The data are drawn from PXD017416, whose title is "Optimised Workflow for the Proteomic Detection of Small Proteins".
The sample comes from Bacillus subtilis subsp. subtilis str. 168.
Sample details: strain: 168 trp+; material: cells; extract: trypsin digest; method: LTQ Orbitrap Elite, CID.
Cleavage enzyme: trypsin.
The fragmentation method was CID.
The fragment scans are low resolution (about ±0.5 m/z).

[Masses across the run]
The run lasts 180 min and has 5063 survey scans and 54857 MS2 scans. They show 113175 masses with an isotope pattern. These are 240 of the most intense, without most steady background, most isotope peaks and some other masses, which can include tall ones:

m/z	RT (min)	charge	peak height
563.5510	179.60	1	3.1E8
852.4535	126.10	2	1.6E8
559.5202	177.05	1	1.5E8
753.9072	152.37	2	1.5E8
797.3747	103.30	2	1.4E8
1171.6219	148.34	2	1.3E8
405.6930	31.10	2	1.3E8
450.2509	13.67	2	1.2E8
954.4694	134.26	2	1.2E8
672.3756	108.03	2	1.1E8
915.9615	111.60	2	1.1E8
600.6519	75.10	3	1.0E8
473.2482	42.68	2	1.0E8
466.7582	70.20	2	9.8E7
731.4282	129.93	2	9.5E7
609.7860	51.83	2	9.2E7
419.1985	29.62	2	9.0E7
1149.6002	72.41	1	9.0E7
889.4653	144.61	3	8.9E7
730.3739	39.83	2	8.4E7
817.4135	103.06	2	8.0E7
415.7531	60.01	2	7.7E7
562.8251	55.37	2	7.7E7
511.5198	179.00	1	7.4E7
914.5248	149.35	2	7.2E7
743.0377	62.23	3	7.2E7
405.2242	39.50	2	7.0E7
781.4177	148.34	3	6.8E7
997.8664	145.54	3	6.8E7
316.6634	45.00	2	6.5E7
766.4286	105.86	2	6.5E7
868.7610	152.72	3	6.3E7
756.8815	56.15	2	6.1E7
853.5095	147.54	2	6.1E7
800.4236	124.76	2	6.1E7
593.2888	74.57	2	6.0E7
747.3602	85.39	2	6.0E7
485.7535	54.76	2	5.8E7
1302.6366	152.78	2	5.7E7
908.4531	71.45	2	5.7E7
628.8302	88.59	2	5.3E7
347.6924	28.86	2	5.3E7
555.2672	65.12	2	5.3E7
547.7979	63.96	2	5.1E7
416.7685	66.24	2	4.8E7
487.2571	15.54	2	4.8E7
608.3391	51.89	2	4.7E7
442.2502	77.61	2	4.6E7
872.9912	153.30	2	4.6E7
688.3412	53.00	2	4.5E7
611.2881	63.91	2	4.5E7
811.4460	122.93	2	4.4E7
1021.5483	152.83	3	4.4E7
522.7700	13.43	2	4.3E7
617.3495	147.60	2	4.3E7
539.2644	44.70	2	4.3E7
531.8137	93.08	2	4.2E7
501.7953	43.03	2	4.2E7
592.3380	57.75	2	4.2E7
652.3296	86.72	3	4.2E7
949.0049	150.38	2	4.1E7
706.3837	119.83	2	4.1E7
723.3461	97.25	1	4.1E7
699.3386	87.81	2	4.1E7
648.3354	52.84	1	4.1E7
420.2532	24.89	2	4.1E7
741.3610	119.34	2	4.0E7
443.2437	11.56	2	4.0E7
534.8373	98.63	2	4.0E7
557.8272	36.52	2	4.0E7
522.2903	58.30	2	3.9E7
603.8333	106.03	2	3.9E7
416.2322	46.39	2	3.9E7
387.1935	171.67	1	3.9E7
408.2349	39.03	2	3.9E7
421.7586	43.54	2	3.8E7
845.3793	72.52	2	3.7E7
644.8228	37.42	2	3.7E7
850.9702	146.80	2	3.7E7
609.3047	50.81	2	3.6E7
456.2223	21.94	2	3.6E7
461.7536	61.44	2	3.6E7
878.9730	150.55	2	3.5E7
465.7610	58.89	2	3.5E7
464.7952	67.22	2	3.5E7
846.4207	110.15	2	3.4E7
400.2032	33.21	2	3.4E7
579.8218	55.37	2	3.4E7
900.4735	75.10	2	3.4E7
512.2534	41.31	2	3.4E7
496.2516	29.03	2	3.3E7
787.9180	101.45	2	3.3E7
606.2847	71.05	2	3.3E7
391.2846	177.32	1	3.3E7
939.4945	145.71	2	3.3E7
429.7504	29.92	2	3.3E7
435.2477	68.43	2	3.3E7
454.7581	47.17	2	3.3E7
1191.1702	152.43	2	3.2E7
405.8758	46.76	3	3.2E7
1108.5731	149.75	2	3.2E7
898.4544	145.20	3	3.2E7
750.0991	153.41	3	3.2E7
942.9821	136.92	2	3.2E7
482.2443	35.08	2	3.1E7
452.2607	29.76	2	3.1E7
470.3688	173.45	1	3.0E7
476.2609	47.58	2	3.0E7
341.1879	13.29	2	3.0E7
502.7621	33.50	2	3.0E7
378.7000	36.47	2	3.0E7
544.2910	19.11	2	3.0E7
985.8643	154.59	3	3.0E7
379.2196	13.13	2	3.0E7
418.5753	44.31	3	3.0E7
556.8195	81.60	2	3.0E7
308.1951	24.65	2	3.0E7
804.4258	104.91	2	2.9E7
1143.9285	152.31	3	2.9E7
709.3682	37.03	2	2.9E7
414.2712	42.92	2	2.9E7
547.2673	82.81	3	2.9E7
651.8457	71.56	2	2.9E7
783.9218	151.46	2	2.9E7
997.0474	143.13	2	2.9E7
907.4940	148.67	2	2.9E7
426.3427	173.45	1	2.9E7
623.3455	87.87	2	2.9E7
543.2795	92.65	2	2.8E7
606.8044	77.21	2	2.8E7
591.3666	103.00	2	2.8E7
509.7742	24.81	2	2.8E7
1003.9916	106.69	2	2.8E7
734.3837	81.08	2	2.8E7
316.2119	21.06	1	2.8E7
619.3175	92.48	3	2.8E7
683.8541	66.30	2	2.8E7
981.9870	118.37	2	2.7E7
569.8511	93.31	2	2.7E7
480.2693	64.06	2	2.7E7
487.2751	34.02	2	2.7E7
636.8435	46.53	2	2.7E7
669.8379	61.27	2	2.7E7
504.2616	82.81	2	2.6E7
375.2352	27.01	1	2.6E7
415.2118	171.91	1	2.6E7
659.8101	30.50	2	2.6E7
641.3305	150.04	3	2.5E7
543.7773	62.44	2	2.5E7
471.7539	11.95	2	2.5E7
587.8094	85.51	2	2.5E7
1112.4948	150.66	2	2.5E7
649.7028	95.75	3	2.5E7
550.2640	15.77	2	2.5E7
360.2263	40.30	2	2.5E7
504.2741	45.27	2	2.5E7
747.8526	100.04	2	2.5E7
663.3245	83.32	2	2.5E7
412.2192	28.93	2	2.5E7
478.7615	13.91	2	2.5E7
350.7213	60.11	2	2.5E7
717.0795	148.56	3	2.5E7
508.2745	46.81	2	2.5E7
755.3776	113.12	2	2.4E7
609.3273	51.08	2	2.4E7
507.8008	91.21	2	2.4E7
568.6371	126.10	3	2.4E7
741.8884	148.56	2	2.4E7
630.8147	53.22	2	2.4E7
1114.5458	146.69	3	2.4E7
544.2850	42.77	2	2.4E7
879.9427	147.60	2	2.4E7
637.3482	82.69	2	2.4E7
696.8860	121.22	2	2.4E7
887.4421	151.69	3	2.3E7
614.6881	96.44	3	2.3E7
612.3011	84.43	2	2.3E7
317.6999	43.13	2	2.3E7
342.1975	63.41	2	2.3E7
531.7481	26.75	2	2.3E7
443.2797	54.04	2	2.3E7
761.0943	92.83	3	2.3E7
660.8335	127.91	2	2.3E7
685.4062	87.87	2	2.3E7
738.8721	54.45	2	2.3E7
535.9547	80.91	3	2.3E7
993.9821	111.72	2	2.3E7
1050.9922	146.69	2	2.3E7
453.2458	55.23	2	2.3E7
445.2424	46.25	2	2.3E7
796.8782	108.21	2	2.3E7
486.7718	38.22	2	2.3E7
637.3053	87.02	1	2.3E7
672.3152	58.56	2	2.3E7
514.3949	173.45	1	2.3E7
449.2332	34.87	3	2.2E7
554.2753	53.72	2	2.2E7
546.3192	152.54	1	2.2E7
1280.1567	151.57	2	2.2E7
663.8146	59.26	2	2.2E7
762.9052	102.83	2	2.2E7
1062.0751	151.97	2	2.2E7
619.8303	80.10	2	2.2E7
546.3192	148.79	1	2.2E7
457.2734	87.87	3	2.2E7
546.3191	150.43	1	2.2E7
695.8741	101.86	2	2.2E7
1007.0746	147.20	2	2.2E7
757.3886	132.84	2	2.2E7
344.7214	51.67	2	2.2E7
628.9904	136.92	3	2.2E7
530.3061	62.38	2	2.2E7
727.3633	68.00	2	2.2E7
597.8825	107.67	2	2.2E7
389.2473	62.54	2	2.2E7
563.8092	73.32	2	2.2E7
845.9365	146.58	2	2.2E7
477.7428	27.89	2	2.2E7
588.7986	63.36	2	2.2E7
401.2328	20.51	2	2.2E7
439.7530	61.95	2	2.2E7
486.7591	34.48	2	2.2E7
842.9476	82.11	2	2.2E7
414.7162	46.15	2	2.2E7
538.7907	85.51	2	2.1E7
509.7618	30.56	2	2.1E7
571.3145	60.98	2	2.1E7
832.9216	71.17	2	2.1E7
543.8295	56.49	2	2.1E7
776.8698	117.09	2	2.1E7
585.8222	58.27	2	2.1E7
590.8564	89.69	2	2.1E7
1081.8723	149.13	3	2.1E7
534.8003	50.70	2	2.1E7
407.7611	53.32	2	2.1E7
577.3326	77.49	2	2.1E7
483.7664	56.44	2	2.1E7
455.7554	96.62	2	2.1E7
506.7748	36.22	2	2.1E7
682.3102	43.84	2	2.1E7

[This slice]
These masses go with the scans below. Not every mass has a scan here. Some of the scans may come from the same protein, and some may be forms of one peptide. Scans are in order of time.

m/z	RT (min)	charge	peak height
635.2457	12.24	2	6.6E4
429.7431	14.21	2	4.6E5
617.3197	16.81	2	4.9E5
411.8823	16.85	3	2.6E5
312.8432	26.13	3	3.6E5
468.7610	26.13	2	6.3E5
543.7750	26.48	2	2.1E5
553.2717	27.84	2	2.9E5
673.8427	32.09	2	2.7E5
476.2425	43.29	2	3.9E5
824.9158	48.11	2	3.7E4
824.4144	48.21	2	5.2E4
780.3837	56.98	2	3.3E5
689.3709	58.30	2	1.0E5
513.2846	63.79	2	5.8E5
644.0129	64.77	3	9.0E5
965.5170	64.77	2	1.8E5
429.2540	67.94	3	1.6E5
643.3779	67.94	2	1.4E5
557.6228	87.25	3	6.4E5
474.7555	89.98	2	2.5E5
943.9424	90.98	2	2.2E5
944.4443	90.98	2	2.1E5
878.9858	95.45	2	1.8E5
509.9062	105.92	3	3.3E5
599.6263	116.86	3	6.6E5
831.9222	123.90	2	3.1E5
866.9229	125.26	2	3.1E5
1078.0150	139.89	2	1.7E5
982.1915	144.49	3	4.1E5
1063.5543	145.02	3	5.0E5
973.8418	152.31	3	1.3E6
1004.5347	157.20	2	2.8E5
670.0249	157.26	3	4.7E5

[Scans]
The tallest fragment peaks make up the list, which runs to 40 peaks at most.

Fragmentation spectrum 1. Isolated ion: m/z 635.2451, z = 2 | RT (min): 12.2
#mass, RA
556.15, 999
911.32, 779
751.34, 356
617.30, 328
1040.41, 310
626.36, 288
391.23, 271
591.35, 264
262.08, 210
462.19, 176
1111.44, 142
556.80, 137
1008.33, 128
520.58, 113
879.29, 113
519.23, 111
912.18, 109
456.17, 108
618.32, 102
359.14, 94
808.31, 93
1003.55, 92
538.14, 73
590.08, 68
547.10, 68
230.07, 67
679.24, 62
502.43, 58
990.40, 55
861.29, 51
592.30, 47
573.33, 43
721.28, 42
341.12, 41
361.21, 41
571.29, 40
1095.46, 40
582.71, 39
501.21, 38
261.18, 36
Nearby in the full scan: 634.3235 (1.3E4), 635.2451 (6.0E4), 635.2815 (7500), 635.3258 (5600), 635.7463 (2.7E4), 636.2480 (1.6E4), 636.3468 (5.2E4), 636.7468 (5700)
Assignment: SAAEC[Carbamidomethyl]C[Carbamidomethyl]EAESR
Confidence: 0.99
Close rivals: none
Identified fragments:
y2 262.08
y3 391.23
y4 462.19
y5 591.35
y6 751.34
y7 911.32
y7++ 456.17
y8 1040.41
y8++ 520.58
y9 1111.44
y9++ 556.15
b3 230.07
b4 359.14
b5 519.23
b6 679.24
b7 808.31
b8 879.29
b9 1008.33
b10 1095.46
y5-H2O 573.33
y10-H2O++ 582.71
b4-H2O 341.12
b5-H2O 501.21
b8-H2O 861.29
b9-H2O 990.40
p-H2O++ 626.36
y5 isotope 592.30
y7 isotope 912.18

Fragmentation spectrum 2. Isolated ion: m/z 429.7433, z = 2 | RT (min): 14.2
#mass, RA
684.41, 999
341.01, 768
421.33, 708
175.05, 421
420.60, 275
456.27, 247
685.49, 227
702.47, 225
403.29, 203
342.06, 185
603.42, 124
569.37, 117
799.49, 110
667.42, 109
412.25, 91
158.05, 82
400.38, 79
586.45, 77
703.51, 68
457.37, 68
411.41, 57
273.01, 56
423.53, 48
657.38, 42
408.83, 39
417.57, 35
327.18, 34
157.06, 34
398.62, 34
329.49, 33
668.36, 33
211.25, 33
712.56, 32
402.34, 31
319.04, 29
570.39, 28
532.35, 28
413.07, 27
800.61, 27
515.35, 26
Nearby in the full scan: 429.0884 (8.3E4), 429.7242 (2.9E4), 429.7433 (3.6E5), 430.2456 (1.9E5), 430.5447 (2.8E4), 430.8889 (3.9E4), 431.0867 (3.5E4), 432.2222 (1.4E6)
Assignment: RVAELDR
Confidence: 0.99
Close rivals: none
Identified fragments:
y1 175.05
y3 403.29
y4 532.35
y5 603.42
y6 702.47
b3 327.18
b4 456.27
b5 569.37
b6 684.41
y1-H2O 157.06
y1-NH3 158.05
y4-NH3 515.35
b6-NH3 667.42
p-H2O++ 420.60
b4 isotope 457.37
b5 isotope 570.39
b6-NH3 isotope 668.36
b6 isotope 685.49
y6 isotope 703.51

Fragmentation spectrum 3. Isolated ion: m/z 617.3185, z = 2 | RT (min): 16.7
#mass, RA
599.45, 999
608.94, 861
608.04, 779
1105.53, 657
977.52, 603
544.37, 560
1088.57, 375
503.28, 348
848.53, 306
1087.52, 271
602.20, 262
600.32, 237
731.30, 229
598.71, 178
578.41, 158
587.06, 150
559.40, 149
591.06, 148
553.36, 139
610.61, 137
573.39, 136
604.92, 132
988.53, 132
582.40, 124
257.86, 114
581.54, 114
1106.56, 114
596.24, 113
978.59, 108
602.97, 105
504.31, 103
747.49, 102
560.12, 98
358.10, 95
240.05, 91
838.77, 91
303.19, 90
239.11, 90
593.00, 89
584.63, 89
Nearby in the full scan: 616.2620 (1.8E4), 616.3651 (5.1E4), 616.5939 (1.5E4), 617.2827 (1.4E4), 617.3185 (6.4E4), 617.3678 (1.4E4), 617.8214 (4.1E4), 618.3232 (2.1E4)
Assignment: KQETEDSIGVK
Confidence: 0.99
Close rivals: none
Identified fragments:
y3 303.19
y5 503.28
y7 747.49
y8 848.53
y9 977.52
y10 1105.53
y10++ 553.36
b6 731.30
b9 988.53
b10 1087.52
b2-H2O 239.11
b2-NH3 240.05
b10++ or y10-H2O++ 544.37
p-H2O++ 608.04
y5 isotope 504.31
y9 isotope 978.59
y10 isotope 1106.56

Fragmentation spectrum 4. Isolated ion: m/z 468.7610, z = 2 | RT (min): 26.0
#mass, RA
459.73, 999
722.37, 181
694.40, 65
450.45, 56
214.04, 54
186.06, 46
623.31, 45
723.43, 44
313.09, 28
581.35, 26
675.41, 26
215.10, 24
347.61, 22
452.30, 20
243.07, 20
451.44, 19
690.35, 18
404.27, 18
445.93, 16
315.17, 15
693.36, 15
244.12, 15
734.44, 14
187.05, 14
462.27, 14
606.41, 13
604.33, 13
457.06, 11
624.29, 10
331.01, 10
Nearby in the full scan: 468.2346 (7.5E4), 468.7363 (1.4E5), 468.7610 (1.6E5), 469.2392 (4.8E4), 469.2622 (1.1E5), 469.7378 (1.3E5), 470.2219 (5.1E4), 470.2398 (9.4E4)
Assignment: ELLEHAPK
Confidence: 0.99
Close rivals: none
Identified fragments:
y3 315.17
y4 452.30
y5 581.35
y6 694.40
b6 693.36
b6-H2O 675.41
p-H2O++ 459.73

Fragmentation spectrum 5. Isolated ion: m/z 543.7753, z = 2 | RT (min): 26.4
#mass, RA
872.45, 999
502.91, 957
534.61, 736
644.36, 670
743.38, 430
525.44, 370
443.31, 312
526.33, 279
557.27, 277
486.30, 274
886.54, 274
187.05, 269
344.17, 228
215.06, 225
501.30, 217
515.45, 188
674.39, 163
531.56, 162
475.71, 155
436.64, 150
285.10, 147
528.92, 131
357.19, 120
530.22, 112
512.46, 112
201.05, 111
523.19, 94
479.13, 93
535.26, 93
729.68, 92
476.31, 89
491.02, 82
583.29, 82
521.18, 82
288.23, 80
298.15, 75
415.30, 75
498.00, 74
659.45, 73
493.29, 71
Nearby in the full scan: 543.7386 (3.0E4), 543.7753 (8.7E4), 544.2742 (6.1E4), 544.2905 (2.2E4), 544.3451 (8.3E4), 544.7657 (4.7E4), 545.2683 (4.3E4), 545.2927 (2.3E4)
Assignment: not identified

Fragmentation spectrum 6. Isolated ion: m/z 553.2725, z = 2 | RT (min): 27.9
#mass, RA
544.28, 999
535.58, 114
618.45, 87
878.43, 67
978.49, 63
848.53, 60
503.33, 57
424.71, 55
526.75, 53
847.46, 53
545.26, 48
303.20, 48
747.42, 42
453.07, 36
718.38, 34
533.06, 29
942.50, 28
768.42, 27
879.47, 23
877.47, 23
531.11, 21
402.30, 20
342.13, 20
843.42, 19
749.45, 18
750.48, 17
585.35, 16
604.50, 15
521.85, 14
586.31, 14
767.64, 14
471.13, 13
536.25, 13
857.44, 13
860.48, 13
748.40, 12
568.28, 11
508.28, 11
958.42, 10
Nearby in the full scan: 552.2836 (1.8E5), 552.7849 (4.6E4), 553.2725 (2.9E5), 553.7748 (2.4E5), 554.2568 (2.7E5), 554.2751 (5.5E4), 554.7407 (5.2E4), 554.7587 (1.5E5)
Relative to scan 3, this peptide measures about 128.09 Da lighter. Shared peaks include that scan's y3, y5, y7 and y8.
Assignment: QETEDSIGVK
Confidence: 0.99
Close rivals: none
Identified fragments:
y3 303.20
y5 503.33
y6 618.45
y7 747.42
y8 848.53
y8++ 424.71
b9-NH3 942.50
p-H2O++ 544.28
y7 isotope 748.40

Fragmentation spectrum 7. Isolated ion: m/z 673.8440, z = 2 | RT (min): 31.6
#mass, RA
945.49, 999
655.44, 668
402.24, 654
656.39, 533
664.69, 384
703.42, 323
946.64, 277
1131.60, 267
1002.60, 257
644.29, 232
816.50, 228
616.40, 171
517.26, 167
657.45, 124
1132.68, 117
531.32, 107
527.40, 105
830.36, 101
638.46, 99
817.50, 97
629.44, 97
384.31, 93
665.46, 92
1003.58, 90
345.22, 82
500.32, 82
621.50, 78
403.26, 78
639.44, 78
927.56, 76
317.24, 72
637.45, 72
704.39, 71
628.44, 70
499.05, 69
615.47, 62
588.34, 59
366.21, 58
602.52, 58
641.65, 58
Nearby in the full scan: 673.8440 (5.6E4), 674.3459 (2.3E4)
Assignment: SKEGEISVDPTGK
Confidence: 0.99
Close rivals: none
Identified fragments:
y5 517.26
y6 616.40
y7 703.42
y8 816.50
y9 945.49
y10 1002.60
y11 1131.60
b3 345.22
b5 531.32
b6 644.29
b7++ 366.21
b8 830.36
y5-NH3 500.32
y12-H2O++ 621.50
a3 317.24
y4-H2O or b4-H2O 384.31
y4 or b4 402.24
p-H2O++ 664.69
y7 isotope 704.39
y8 isotope 817.50
y9 isotope 946.64
y10 isotope 1003.58
y11 isotope 1132.68

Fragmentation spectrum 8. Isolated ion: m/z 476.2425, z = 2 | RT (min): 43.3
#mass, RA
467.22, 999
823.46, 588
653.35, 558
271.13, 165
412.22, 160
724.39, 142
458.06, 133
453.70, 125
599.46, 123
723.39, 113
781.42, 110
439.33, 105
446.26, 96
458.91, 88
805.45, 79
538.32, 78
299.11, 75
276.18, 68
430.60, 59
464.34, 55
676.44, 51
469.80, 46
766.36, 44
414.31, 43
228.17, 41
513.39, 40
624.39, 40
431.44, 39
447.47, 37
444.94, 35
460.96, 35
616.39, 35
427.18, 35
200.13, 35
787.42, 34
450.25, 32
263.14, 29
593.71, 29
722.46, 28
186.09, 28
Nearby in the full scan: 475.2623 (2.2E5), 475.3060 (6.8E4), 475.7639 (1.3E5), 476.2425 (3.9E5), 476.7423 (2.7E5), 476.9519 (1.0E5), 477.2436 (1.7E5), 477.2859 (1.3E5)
Assignment: GAGLDVYEK
Confidence: 0.99
Close rivals: none
Identified fragments:
y2 276.18
y3 439.33
y4 538.32
y5 653.35
y6 766.36
y7 823.46
y7++ 412.22
b3 186.09
b4 299.11
b5 414.31
b6 513.39
b7 676.44
b8-H2O 787.42
a4 271.13
p-H2O++ 467.22

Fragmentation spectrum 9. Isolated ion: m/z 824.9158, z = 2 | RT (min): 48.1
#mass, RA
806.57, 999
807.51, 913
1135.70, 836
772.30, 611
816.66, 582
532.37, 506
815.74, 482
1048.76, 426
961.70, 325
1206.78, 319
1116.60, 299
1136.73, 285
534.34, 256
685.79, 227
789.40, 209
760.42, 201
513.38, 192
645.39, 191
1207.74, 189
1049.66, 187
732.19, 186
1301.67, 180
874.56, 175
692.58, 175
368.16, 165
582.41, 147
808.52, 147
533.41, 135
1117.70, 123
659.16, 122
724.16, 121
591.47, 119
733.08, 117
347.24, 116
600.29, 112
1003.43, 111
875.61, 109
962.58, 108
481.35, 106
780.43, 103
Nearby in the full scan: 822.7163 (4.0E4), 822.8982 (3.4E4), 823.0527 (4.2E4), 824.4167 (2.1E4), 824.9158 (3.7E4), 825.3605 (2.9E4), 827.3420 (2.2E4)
Assignment: LAEQASSSNDIGQSLK via the M+1 peak
Confidence: 0.99
Close rivals: none
Identified fragments:
y3 347.24
y5 532.37
y6 645.39
y7 760.42
y8 874.56
y9 961.70
y9++ 481.35
y10 1048.76
y11 1135.70
y12 1206.78
b5 513.38
b6 600.29
b10 1003.43
b11 1116.60
b13 1301.67
b6-H2O 582.41
p-H2O++ 815.74
y5 isotope 533.41
y8 isotope 875.61
y9 isotope 962.58
y10 isotope 1049.66
b11 isotope 1117.70
y11 isotope 1136.73
y12 isotope 1207.74

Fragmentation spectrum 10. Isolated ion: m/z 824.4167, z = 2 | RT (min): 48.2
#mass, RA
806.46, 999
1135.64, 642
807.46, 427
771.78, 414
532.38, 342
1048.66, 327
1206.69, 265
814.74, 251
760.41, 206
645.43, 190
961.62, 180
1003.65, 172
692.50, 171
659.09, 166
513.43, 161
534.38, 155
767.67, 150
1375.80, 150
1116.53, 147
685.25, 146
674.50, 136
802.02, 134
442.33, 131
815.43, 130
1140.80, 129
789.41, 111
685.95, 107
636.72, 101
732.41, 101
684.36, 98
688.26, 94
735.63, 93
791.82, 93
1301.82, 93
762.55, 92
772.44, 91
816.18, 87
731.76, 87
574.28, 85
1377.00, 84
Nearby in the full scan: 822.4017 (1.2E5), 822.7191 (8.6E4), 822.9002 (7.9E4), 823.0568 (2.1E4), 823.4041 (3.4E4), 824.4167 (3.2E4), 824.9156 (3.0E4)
Assignment: LAEQASSSNDIGQSLK
Confidence: 0.99
Close rivals: none
Identified fragments:
y5 532.38
y6 645.43
y7 760.41
y9 961.62
y10 1048.66
y11 1135.64
y12 1206.69
y14++ 732.41
b4 442.33
b5 513.43
b10 1003.65
b11 1116.53
b13 1301.82
y13-H2O++ 659.09
p-H2O++ 815.43

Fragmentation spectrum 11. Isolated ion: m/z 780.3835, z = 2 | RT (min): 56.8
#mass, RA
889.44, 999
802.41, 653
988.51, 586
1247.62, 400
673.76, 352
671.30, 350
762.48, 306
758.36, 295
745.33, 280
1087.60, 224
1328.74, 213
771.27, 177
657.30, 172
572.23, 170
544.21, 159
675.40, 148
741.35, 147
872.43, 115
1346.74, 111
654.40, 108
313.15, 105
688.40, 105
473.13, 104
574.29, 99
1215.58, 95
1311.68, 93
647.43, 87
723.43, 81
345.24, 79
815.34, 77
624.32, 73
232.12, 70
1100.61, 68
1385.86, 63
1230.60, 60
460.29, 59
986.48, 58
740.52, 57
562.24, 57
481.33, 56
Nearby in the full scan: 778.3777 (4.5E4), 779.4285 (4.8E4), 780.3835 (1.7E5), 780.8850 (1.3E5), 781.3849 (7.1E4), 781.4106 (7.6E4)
Assignment: NVVC[Carbamidomethyl]VVSGGNNDIGR
Confidence: 0.99
Close rivals: none
Identified fragments:
y2 232.12
y3 345.24
y4 460.29
y5 574.29
y6 688.40
y7 745.33
y8 802.41
y9 889.44
y10 988.51
y11 1087.60
y12 1247.62
y12++ 624.32
y13 1346.74
y13++ 673.76
y14++ 723.43
b3 313.15
b4 473.13
b5 572.23
b6 671.30
b7 758.36
b8 815.34
b9 872.43
b10 986.48
b11 1100.61
b12 1215.58
b13 1328.74
b14 1385.86
y12-NH3 1230.60
b6-NH3 654.40
b7-H2O 740.52
b7-NH3 741.35
b13-NH3 1311.68
y11++ or a5 544.21
p-H2O++ 771.27

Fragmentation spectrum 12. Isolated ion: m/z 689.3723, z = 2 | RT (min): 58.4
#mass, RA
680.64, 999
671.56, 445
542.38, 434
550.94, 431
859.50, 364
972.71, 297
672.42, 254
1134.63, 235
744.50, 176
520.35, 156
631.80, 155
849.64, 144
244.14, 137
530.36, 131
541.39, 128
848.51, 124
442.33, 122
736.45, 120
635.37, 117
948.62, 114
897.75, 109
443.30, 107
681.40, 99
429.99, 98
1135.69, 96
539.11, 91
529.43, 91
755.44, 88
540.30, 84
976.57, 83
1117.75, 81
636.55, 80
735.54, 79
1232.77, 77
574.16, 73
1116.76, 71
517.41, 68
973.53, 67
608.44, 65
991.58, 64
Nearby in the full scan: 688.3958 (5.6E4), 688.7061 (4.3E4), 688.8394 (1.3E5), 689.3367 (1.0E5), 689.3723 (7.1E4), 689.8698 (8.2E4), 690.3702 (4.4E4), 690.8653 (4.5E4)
Assignment: VNTSSGQYIAIPK
Confidence: 0.90
Close rivals: none
Identified fragments:
y2 244.14
y5 541.39
y9 976.57
b11 1134.63
b11-H2O 1116.76
p-H2O++ 680.64
b11 isotope 1135.69

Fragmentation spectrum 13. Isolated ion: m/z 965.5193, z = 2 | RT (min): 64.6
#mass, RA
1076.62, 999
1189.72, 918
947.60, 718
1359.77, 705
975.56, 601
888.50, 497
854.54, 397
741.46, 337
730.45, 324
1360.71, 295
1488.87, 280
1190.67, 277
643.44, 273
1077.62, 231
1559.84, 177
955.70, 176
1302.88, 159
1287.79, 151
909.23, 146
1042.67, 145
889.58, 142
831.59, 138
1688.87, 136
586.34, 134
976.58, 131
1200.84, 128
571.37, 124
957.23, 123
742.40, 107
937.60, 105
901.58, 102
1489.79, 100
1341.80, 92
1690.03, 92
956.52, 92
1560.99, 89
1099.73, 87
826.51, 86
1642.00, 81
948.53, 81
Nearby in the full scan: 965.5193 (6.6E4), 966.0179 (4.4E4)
Assignment: LKEAEGLLTSGTSGPSINR
Confidence: 0.99
Close rivals: none
Identified fragments:
y5 586.34
y6 643.44
y7 730.45
y8 831.59
y9 888.50
y10 975.56
y11 1076.62
y12 1189.72
y13 1302.88
y14 1359.77
y15 1488.87
y16 1559.84
y17 1688.87
y18++ 909.23
b5 571.37
b7 741.46
b8 854.54
b9 955.70
b10 1042.67
b11 1099.73
b12 1200.84
b13 1287.79
b17 1642.00
y14-H2O 1341.80
b9-H2O 937.60
a8 826.51
b7 isotope 742.40
y9 isotope 889.58
y10 isotope 976.58
y11 isotope 1077.62
y12 isotope 1190.67
y14 isotope 1360.71
y15 isotope 1489.79
y16 isotope 1560.99
y17 isotope 1690.03

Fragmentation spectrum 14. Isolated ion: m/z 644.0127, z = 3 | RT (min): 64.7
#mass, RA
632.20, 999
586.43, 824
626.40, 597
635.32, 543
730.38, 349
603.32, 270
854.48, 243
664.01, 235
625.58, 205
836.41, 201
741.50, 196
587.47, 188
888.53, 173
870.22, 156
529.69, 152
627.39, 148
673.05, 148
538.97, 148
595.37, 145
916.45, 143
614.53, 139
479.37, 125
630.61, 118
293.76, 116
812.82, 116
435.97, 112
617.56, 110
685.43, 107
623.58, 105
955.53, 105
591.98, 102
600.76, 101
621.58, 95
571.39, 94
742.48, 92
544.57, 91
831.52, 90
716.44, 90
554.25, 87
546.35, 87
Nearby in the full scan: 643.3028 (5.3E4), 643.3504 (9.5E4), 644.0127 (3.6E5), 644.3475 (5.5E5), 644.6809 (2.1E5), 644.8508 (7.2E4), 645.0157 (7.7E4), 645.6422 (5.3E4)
Same neutral mass as scan 13, in a different charge state and at about the same time. Recurring here: scan 13's b5, b7, b8, b9, y5, y7, y8 and y9.
Assignment: LKEAEGLLTSGTSGPSINR
Confidence: 0.90
Close rivals: none
Identified fragments:
y5 586.43
y5++ 293.76
y7 730.38
y8 831.52
y9 888.53
y11++ 538.97
y12++ 595.37
b5 571.39
b7 741.50
b8 854.48
b9 955.53
b14++ 673.05
y6-NH3 626.40
y9-H2O++ 435.97
b12-H2O++ 591.98
b13-H2O++ 635.32
b14-H2O++ 664.01
y5 isotope 587.47
y6-NH3 isotope 627.39
b7 isotope 742.48

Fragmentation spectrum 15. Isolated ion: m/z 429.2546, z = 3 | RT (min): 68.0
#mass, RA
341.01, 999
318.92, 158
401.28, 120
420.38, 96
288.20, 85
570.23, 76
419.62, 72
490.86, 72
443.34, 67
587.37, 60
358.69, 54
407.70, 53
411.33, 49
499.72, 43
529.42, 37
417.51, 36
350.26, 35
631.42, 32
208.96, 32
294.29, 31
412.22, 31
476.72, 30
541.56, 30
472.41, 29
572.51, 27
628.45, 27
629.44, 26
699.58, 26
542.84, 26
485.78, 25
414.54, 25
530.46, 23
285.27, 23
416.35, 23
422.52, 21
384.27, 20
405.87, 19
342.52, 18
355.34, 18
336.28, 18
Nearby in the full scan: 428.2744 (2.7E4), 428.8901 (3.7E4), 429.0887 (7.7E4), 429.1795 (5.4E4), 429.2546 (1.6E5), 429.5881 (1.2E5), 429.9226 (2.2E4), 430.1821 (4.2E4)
Assignment: KLLSGAEDALLR
Confidence: 0.99
Close rivals: none
Identified fragments:
y2 288.20
y3 401.28
y4 472.41
y5 587.37
y6++ 358.69
b3 355.34
b8++ 407.70
b9++ 443.34
b7-H2O++ 341.01

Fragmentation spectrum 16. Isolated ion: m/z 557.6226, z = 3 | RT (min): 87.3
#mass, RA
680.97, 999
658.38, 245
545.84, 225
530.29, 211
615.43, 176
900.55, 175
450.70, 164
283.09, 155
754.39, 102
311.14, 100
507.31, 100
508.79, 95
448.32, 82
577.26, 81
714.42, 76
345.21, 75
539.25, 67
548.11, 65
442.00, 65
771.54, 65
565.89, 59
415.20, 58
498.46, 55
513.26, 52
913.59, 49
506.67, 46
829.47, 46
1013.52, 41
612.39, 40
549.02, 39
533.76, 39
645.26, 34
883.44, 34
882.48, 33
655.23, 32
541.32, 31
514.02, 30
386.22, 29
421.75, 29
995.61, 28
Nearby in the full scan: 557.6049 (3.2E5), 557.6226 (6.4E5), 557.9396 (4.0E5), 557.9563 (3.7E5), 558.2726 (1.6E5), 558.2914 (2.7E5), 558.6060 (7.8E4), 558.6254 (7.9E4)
Assignment: QAAENMLAAIQGQTPK
Confidence: 0.50
Close rivals: QAAENMIAAIQGQTPK (0.50)
The I/L forms fit the peaks equally well.
Identified fragments under the best match:
y3 345.21
y5 530.29
y6 658.38
y7 771.54
y7++ 386.22
y8++ 421.75
y9 913.59
b6 645.26
b8 829.47
b8++ 415.20
b9 900.55
b9++ 450.70
b10 1013.52
b10++ 507.31
b14++ 714.42
y9-H2O++ 448.32
b9-H2O 882.48
b9-NH3 883.44
b10-H2O 995.61
b10-H2O++ 498.46

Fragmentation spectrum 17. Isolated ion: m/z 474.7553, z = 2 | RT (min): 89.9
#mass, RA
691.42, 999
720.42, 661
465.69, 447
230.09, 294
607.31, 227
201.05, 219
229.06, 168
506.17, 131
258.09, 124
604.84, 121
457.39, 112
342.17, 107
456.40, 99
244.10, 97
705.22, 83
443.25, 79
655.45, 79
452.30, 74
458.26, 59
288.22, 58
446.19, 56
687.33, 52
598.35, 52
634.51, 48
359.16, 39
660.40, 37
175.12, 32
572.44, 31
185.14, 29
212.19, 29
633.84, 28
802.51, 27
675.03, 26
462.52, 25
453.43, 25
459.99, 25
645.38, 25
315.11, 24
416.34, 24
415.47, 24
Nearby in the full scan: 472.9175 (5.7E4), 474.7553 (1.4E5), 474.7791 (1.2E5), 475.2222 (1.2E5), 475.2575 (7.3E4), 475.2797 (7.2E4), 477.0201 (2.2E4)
Assignment: DILTFDPK
Confidence: 0.99
Close rivals: none
Identified fragments:
y2 244.10
y3 359.16
y4 506.17
y5 607.31
y6 720.42
b2 229.06
b3 342.17
b4 443.25
b6 705.22
b7 802.51
b6-H2O 687.33
a2 201.05
p-H2O++ 465.69

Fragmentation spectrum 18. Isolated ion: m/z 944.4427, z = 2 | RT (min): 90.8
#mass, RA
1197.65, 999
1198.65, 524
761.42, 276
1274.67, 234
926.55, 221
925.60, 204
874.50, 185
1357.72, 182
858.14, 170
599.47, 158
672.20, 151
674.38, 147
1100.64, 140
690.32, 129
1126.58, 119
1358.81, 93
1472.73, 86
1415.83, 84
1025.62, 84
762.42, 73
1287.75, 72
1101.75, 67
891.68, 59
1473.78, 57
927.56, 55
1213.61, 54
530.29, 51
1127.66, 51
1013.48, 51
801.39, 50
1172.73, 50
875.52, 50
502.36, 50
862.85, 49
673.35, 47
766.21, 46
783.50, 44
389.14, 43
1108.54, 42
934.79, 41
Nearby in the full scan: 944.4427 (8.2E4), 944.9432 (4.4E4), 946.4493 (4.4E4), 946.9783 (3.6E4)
Assignment: ATLEDC[Carbamidomethyl]PPELSGDIVDR via the M+1 peak
Confidence: 0.99
Close rivals: none
Identified fragments:
y3 389.14
y6 674.38
y7 761.42
y8 874.50
y10 1100.64
y11 1197.65
y11++ 599.47
y12 1357.72
y13 1472.73
y14++ 801.39
y15++ 858.14
b5 530.29
b6 690.32
b9 1013.48
b10 1126.58
b11 1213.61
b6-H2O 672.20
b10-H2O 1108.54
b6-H2O isotope 673.35
y7 isotope 762.42
y8 isotope 875.52
y10 isotope 1101.75
b10 isotope 1127.66
y11 isotope 1198.65
y12 isotope 1358.81
y13 isotope 1473.78

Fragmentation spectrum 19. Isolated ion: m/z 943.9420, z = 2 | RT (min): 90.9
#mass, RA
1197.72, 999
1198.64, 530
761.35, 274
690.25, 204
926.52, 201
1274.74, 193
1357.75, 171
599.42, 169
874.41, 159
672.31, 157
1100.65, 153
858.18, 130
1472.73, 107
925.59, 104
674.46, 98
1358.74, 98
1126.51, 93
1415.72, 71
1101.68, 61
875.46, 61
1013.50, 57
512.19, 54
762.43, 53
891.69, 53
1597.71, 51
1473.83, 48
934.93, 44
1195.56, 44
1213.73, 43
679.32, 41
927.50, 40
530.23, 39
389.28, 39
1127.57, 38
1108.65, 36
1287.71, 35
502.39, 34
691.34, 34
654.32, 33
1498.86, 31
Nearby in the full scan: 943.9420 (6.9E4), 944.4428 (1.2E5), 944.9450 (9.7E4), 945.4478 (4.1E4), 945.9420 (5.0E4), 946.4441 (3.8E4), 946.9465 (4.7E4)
Assignment: ATLEDC[Carbamidomethyl]PPELSGDIVDR
Confidence: 0.99
Close rivals: none
Identified fragments:
y3 389.28
y6 674.46
y7 761.35
y8 874.41
y10 1100.65
y11 1197.72
y12 1357.75
y12++ 679.32
y13 1472.73
y15++ 858.18
b5 530.23
b6 690.25
b9 1013.50
b10 1126.51
b11 1213.73
b14 1498.86
b15 1597.71
b5-H2O 512.19
b6-H2O 672.31
b10-H2O 1108.65
b11-H2O 1195.56
y5-H2O or y11++ 599.42
p-H2O++ 934.93
b6 isotope 691.34
y7 isotope 762.43
y8 isotope 875.46
y10 isotope 1101.68
b10 isotope 1127.57
y11 isotope 1198.64
y12 isotope 1358.74
y13 isotope 1473.83

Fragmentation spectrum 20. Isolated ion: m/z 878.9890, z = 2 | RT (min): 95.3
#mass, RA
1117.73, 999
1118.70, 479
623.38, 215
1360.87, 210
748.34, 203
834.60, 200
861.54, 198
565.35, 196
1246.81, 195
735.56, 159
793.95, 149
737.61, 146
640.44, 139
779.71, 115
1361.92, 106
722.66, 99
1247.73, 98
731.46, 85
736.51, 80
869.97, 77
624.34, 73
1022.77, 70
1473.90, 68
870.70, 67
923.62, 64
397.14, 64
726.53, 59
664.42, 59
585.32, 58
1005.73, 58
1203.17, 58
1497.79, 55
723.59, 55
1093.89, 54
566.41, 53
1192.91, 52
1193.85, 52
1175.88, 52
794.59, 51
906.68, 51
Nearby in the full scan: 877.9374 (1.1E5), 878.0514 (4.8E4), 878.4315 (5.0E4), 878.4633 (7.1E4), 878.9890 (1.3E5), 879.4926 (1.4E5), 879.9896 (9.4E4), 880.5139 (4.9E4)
Assignment: GIILNEPSVVAVDTTTK
Confidence: 0.99
Close rivals: none
Identified fragments:
y5 565.35
y6 664.42
y7 735.56
y8 834.60
y11 1117.73
y12 1246.81
y13 1360.87
y14 1473.90
y15++ 793.95
b6 640.44
b7 737.61
b9 923.62
b10 1022.77
b11 1093.89
b12 1192.91
b6-NH3 623.38
b9-NH3 906.68
b10-NH3 1005.73
b12-NH3 1175.88
y5 isotope 566.41
b6-NH3 isotope 624.34
y7 isotope 736.51
y11 isotope 1118.70
y12 isotope 1247.73
y13 isotope 1361.92

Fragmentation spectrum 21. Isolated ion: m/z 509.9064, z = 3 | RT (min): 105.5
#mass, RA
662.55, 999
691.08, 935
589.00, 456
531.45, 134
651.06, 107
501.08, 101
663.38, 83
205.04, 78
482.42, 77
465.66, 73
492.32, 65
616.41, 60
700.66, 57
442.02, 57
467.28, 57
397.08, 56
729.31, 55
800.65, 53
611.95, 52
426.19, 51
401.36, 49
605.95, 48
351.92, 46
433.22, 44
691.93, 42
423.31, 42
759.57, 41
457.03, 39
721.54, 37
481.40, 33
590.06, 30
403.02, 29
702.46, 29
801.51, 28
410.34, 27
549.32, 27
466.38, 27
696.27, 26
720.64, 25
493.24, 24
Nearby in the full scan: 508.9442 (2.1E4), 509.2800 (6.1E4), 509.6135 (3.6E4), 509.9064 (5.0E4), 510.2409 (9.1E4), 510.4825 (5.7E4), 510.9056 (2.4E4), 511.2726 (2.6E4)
Assignment: FGFDMEVLYHNR
Confidence: 0.99
Close rivals: none
Identified fragments:
y3 426.19
y5 702.46
y6++ 401.36
y7++ 465.66
y8++ 531.45
y10++ 662.55
y11++ 691.08
b2 205.04
b4 467.28
y9++ or y4 589.00

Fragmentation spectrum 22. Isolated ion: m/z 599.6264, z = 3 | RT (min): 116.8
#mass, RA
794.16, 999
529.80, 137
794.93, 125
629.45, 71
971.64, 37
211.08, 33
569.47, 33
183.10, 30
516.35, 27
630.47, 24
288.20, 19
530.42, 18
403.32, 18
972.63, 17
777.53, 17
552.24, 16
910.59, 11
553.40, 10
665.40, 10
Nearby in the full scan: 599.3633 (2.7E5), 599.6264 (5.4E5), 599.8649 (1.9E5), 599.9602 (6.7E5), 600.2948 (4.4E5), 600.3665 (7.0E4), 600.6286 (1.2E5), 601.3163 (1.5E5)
Assignment: not identified

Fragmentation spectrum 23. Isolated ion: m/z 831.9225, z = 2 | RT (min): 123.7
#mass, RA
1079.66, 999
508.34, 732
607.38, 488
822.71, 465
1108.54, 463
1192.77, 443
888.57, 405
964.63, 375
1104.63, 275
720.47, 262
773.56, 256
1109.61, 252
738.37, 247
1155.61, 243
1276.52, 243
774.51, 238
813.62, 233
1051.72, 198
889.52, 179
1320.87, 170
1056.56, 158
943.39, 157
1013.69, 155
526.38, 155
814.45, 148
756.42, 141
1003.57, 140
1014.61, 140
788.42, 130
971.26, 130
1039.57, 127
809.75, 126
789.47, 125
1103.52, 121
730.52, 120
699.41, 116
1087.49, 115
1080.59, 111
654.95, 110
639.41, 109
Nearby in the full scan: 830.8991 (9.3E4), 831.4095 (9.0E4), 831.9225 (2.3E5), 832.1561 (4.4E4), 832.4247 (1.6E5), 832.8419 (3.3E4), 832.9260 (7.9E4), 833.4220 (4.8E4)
Assignment: IGGDQLDEDIVSFVR
Confidence: 0.99
Close rivals: none
Identified fragments:
y4 508.34
y5 607.38
y6 720.47
y8 964.63
y9 1079.66
y10 1192.77
y11 1320.87
b7 699.41
b9 943.39
b10 1056.56
b11 1155.61
b10-NH3 1039.57
p-H2O++ 822.71
y9 isotope 1080.59

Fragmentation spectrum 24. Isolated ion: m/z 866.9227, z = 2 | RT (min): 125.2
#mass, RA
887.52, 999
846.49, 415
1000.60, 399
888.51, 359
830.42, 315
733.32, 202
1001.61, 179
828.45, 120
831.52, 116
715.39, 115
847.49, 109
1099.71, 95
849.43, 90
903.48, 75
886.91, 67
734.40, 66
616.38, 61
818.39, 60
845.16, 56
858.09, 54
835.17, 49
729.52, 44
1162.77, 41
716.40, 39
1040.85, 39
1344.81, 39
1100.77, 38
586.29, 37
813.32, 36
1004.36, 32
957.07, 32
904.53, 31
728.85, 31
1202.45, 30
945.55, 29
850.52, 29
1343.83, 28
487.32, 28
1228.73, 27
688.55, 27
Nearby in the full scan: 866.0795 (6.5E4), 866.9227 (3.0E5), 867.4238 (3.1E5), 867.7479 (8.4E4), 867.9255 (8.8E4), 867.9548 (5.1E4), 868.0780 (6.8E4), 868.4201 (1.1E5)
Assignment: EFLDEVLGPNDDITR
Confidence: 0.99
Close rivals: none
Identified fragments:
y7 830.42
y8 887.52
y9 1000.60
y10 1099.71
y11 1228.73
y12 1343.83
y13++ 728.85
b7 846.49
b8 903.48
b5-H2O 616.38
b7-H2O 828.45
a7 818.39
b6-H2O or y6-H2O 715.39
y6 or b6 733.32
p-H2O++ 858.09
y7 isotope 831.52
b7 isotope 847.49
y8 isotope 888.51
b8 isotope 904.53
y9 isotope 1001.61
y10 isotope 1100.77

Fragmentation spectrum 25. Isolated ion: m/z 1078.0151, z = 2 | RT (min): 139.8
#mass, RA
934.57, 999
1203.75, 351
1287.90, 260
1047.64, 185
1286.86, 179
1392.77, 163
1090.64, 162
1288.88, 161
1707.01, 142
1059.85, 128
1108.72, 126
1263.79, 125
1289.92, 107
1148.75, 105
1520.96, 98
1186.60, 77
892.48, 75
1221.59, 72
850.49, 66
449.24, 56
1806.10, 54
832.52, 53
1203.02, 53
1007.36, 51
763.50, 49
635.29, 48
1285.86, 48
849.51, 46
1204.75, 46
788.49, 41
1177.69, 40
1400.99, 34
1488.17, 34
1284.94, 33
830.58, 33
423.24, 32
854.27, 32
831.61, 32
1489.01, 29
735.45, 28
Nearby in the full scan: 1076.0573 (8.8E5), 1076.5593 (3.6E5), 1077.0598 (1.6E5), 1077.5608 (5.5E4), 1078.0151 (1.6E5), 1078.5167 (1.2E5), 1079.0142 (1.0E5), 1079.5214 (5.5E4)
Assignment: [Carbamidomethyl]-YEVWQEDTLPSDVLFEK
Confidence: 0.65
Close rivals: YE[Carbamidomethyl]VWQEDTLPSDVLFEK (0.05)
These differ only in where the modification sits.
Identified fragments under the best match:
y3 423.24
y8 934.57
y9 1047.64
y10 1148.75
y11 1263.79
y12 1392.77
y13 1520.96
y14 1707.01
y14++ 854.27
y15 1806.10
b3 449.24
b5 763.50
b6 892.48
b7 1007.36
b8 1108.72
b9 1221.59
b8-H2O 1090.64
b9-H2O 1203.75
a5 735.45

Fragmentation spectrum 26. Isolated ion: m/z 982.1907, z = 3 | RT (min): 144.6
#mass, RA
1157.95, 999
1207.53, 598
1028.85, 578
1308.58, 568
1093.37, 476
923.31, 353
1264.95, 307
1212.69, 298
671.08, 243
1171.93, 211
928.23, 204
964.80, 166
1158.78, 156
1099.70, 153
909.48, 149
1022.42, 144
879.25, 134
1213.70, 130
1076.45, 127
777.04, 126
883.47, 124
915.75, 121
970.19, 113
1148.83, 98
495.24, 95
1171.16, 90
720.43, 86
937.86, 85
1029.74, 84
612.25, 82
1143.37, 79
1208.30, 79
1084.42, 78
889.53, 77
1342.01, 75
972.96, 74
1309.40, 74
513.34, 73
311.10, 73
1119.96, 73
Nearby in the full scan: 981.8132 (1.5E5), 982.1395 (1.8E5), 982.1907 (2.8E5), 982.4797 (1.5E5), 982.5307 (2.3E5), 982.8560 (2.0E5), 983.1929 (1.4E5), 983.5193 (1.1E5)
Assignment: EWLTEEIVVPVHVAQNPLESVAIGTGR via the M+1 peak
Confidence: 0.85
Close rivals: none
Identified fragments:
y9 889.53
y13 1342.01
y19++ 972.96
y20++ 1022.42
y22++ 1143.37
y23++ 1207.53
b4-NH3 513.34
b7-H2O 883.47
y18++ or b16++ 923.31
y11 or b9 1099.70

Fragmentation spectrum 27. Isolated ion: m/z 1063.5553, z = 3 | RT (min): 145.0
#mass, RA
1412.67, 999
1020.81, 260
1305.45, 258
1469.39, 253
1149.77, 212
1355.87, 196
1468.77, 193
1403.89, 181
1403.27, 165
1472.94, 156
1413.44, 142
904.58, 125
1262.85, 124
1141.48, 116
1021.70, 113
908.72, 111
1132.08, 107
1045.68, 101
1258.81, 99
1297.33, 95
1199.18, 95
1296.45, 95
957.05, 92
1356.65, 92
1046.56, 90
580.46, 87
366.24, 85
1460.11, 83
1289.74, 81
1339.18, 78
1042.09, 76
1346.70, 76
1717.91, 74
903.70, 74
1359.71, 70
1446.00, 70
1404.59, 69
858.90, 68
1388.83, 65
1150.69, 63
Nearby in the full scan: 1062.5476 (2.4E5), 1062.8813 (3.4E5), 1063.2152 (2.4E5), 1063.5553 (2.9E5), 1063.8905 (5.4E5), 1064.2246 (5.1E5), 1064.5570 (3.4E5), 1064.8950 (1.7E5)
Assignment: GAGLDVYEKEPVTQDNPLLQLDNVTLLPH
Confidence: 0.90
Close rivals: none
Identified fragments:
y3 366.24
y5 580.46
y8 908.72
y9 1021.70
y10 1149.77
y11 1262.85
y13 1472.94
y23++ 1339.18
y25++ 1446.00
b12 1258.81
b13 1359.71
b16++ 858.90
b19++ 1020.81
b21++ 1141.48
b24++ 1305.45
b25++ 1355.87
b26++ 1412.67
b27++ 1468.77
y17-H2O++ 957.05
b10-NH3 1045.68
b24-H2O++ 1296.45
b25-H2O++ 1346.70
b26-H2O++ 1403.27
b27-H2O++ 1460.11
y10 isotope 1150.69

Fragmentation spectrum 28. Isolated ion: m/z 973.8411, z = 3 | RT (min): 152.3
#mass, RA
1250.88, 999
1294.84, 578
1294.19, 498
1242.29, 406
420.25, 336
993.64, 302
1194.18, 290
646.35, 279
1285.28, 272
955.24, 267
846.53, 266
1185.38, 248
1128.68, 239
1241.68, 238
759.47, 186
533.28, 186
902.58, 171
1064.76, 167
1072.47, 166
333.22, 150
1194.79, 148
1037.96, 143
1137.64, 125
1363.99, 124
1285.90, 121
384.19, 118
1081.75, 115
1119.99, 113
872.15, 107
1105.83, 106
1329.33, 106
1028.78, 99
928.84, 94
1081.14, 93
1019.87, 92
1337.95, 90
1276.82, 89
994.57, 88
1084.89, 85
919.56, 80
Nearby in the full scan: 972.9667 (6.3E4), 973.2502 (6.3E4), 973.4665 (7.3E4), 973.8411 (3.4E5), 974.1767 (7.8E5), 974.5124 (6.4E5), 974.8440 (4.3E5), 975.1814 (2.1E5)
Assignment: GVVGTHTPYTLDDTVADLAFSLILSSAR
Confidence: 0.90
Close rivals: none
Identified fragments:
y3 333.22
y4 420.25
y6 646.35
y7 759.47
y8 846.53
y9 993.64
y10 1064.76
b12 1241.68
b17++ 872.15
b18++ 928.84
b20++ 1037.96
b21++ 1081.14
b22++ 1137.64
b23++ 1194.18
b24++ 1250.88
b25++ 1294.19
b26++ 1337.95
b18-H2O++ 919.56
b20-H2O++ 1028.78
b22-H2O++ 1128.68
b25-H2O++ 1285.28
y5 or b6-H2O 533.28
b19-H2O++ or y27+++ 955.24
y22++ or b23-H2O++ 1185.38
y9 isotope 994.57

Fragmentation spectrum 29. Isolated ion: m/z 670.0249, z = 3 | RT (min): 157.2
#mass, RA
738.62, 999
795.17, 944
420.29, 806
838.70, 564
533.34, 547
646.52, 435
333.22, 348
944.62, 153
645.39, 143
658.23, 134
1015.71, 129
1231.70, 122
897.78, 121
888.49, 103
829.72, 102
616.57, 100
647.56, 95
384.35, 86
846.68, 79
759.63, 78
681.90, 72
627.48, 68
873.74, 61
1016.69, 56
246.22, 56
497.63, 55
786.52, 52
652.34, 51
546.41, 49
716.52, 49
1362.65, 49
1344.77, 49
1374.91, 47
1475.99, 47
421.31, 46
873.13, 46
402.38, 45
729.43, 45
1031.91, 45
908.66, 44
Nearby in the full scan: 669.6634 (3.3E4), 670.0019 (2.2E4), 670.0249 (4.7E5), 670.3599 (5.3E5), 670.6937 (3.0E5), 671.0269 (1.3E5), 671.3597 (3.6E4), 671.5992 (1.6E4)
Relative to scan 28, the neutral mass is about 911.45 Da lighter. Recurring here: scan 28's y3, y4, y6, y7 and y8. Moved by the same mass, divided by the ion's charge: that scan's b22++ to 681.90 (b13++ here), b23++ to 738.62 (b14++ here), b24++ to 795.17 (b15++ here), b25++ to 838.70 (b16++ here).
Assignment: TLDDTVADLAFSLILSSAR
Confidence: 0.99
Close rivals: none
Identified fragments:
y2 246.22
y3 333.22
y4 420.29
y5 533.34
y6 646.52
y7 759.63
y8 846.68
y9++ 497.63
y17++ 897.78
b5 546.41
b6 645.39
b7 716.52
b9 944.62
b10 1015.71
b13 1362.65
b13++ 681.90
b14 1475.99
b14++ 738.62
b15++ 795.17
b16++ 838.70
y4-H2O 402.38
y17-H2O++ 888.49
b6-H2O 627.48
b12-H2O 1231.70
b12-H2O++ 616.57
b13-H2O 1344.77
b14-H2O++ 729.43
b17-H2O++ 873.13
b18-H2O++ 908.66
b16-H2O++ or y8-NH3 829.72
y4 isotope 421.31
y6 isotope 647.56
b10 isotope 1016.69

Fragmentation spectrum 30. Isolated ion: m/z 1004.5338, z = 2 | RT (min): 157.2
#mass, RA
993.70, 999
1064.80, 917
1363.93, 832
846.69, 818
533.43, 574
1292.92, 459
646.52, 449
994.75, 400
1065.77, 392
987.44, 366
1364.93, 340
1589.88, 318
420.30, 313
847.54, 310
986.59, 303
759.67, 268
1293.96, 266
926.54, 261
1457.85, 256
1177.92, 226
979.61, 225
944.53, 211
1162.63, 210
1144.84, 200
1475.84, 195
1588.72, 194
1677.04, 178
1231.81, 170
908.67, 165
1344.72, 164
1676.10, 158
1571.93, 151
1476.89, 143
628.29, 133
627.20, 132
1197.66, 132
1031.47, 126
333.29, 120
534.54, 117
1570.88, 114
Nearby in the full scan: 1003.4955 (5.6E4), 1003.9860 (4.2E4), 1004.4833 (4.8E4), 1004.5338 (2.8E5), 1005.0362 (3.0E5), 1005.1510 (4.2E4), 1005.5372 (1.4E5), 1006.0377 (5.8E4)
The same neutral mass as scan 29, in a different charge state and at about the same time. Recurring here: scan 29's b9, b14, y3, y4, y5, y6, y7 and y8.
Assignment: TLDDTVADLAFSLILSSAR
Confidence: 0.99
Close rivals: none
Identified fragments:
y3 333.29
y4 420.30
y5 533.43
y6 646.52
y7 759.67
y8 846.69
y9 993.70
y10 1064.80
y11 1177.92
y12 1292.92
y13 1363.93
b9 944.53
b11 1162.63
b14 1475.84
b15 1588.72
b16 1676.10
b9-H2O 926.54
b11-H2O 1144.84
b12-H2O 1231.81
b13-H2O 1344.72
b14-H2O 1457.85
b15-H2O 1570.88
y5 isotope 534.54
y8 isotope 847.54
y9 isotope 994.75
y10 isotope 1065.77
y12 isotope 1293.96
y13 isotope 1364.93
b14 isotope 1476.89
b16 isotope 1677.04

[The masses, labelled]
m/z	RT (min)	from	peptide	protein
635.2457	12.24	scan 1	SAAEC[Carbamidomethyl]C[Carbamidomethyl]EAESR	ilvA
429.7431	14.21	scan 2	RVAELDR	yvcT
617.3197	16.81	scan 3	KQETEDSIGVK	yvcT
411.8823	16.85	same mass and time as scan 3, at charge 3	KQETEDSIGVK	yvcT
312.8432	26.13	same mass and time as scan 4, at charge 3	ELLEHAPK	yvcT
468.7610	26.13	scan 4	ELLEHAPK	yvcT
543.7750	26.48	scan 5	not assigned	-
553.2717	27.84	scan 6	QETEDSIGVK	yvcT
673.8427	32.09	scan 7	SKEGEISVDPTGK	ylxR
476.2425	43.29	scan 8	GAGLDVYEK	yvcT
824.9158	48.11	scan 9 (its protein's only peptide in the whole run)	LAEQASSSNDIGQSLK via the M+1 peak	yvcQ (rests on one peptide)
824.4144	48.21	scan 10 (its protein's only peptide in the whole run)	LAEQASSSNDIGQSLK	yvcQ (rests on one peptide)
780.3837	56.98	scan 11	NVVC[Carbamidomethyl]VVSGGNNDIGR	ilvA
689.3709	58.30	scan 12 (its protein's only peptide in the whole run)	VNTSSGQYIAIPK	ycxB (rests on one peptide)
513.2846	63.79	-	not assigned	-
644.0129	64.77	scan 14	LKEAEGLLTSGTSGPSINR	yvcT
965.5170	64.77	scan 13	LKEAEGLLTSGTSGPSINR	yvcT
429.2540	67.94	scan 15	KLLSGAEDALLR	ribH
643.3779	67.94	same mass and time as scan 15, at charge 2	KLLSGAEDALLR	ribH
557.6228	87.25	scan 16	QAAENMLAAIQGQTPK (I or L uncertain)	yvcT
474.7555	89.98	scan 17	DILTFDPK	ccdB
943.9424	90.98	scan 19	ATLEDC[Carbamidomethyl]PPELSGDIVDR	mreBH
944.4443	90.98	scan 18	ATLEDC[Carbamidomethyl]PPELSGDIVDR via the M+1 peak	mreBH
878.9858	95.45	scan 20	GIILNEPSVVAVDTTTK	mreBH
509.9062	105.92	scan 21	FGFDMEVLYHNR	yvcT
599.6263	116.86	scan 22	not assigned	-
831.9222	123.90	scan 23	IGGDQLDEDIVSFVR	mreBH
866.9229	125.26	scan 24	EFLDEVLGPNDDITR	ilvA
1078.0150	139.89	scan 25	[Carbamidomethyl]-YEVWQEDTLPSDVLFEK (uncertain)	yvcT, if the peptide is right
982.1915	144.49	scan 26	EWLTEEIVVPVHVAQNPLESVAIGTGR via the M+1 peak	mreBH
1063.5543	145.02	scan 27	GAGLDVYEKEPVTQDNPLLQLDNVTLLPH	yvcT
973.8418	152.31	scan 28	GVVGTHTPYTLDDTVADLAFSLILSSAR	yvcT
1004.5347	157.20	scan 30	TLDDTVADLAFSLILSSAR	yvcT
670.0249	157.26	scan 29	TLDDTVADLAFSLILSSAR	yvcT

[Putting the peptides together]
- Scans 1, 11 and 24: 3 peptides of L-threonine dehydratase biosynthetic IlvA (ilvA, P37946). These scans cover residues 142-152, 309-323 and 354-368 of its 422 residues.
- Scans 2, 3, 4, 6, 8, 13, 14, 16, 21, 27, 28, 29 and 30: 11 peptides of Probable 2-ketogluconate reductase (yvcT, O32264). These scans cover residues 43-69, 92-126, 169-180, 183-193, 260-288 and 303-318 of its 325 residues. Scan 25 may belong here too.
- Scans 18, 19, 20, 23 and 26: 4 peptides of Cell shape-determining protein MreBH (mreBH, P39763). These scans cover residues 24-40, 180-194, 264-280 and 296-322 of its 335 residues.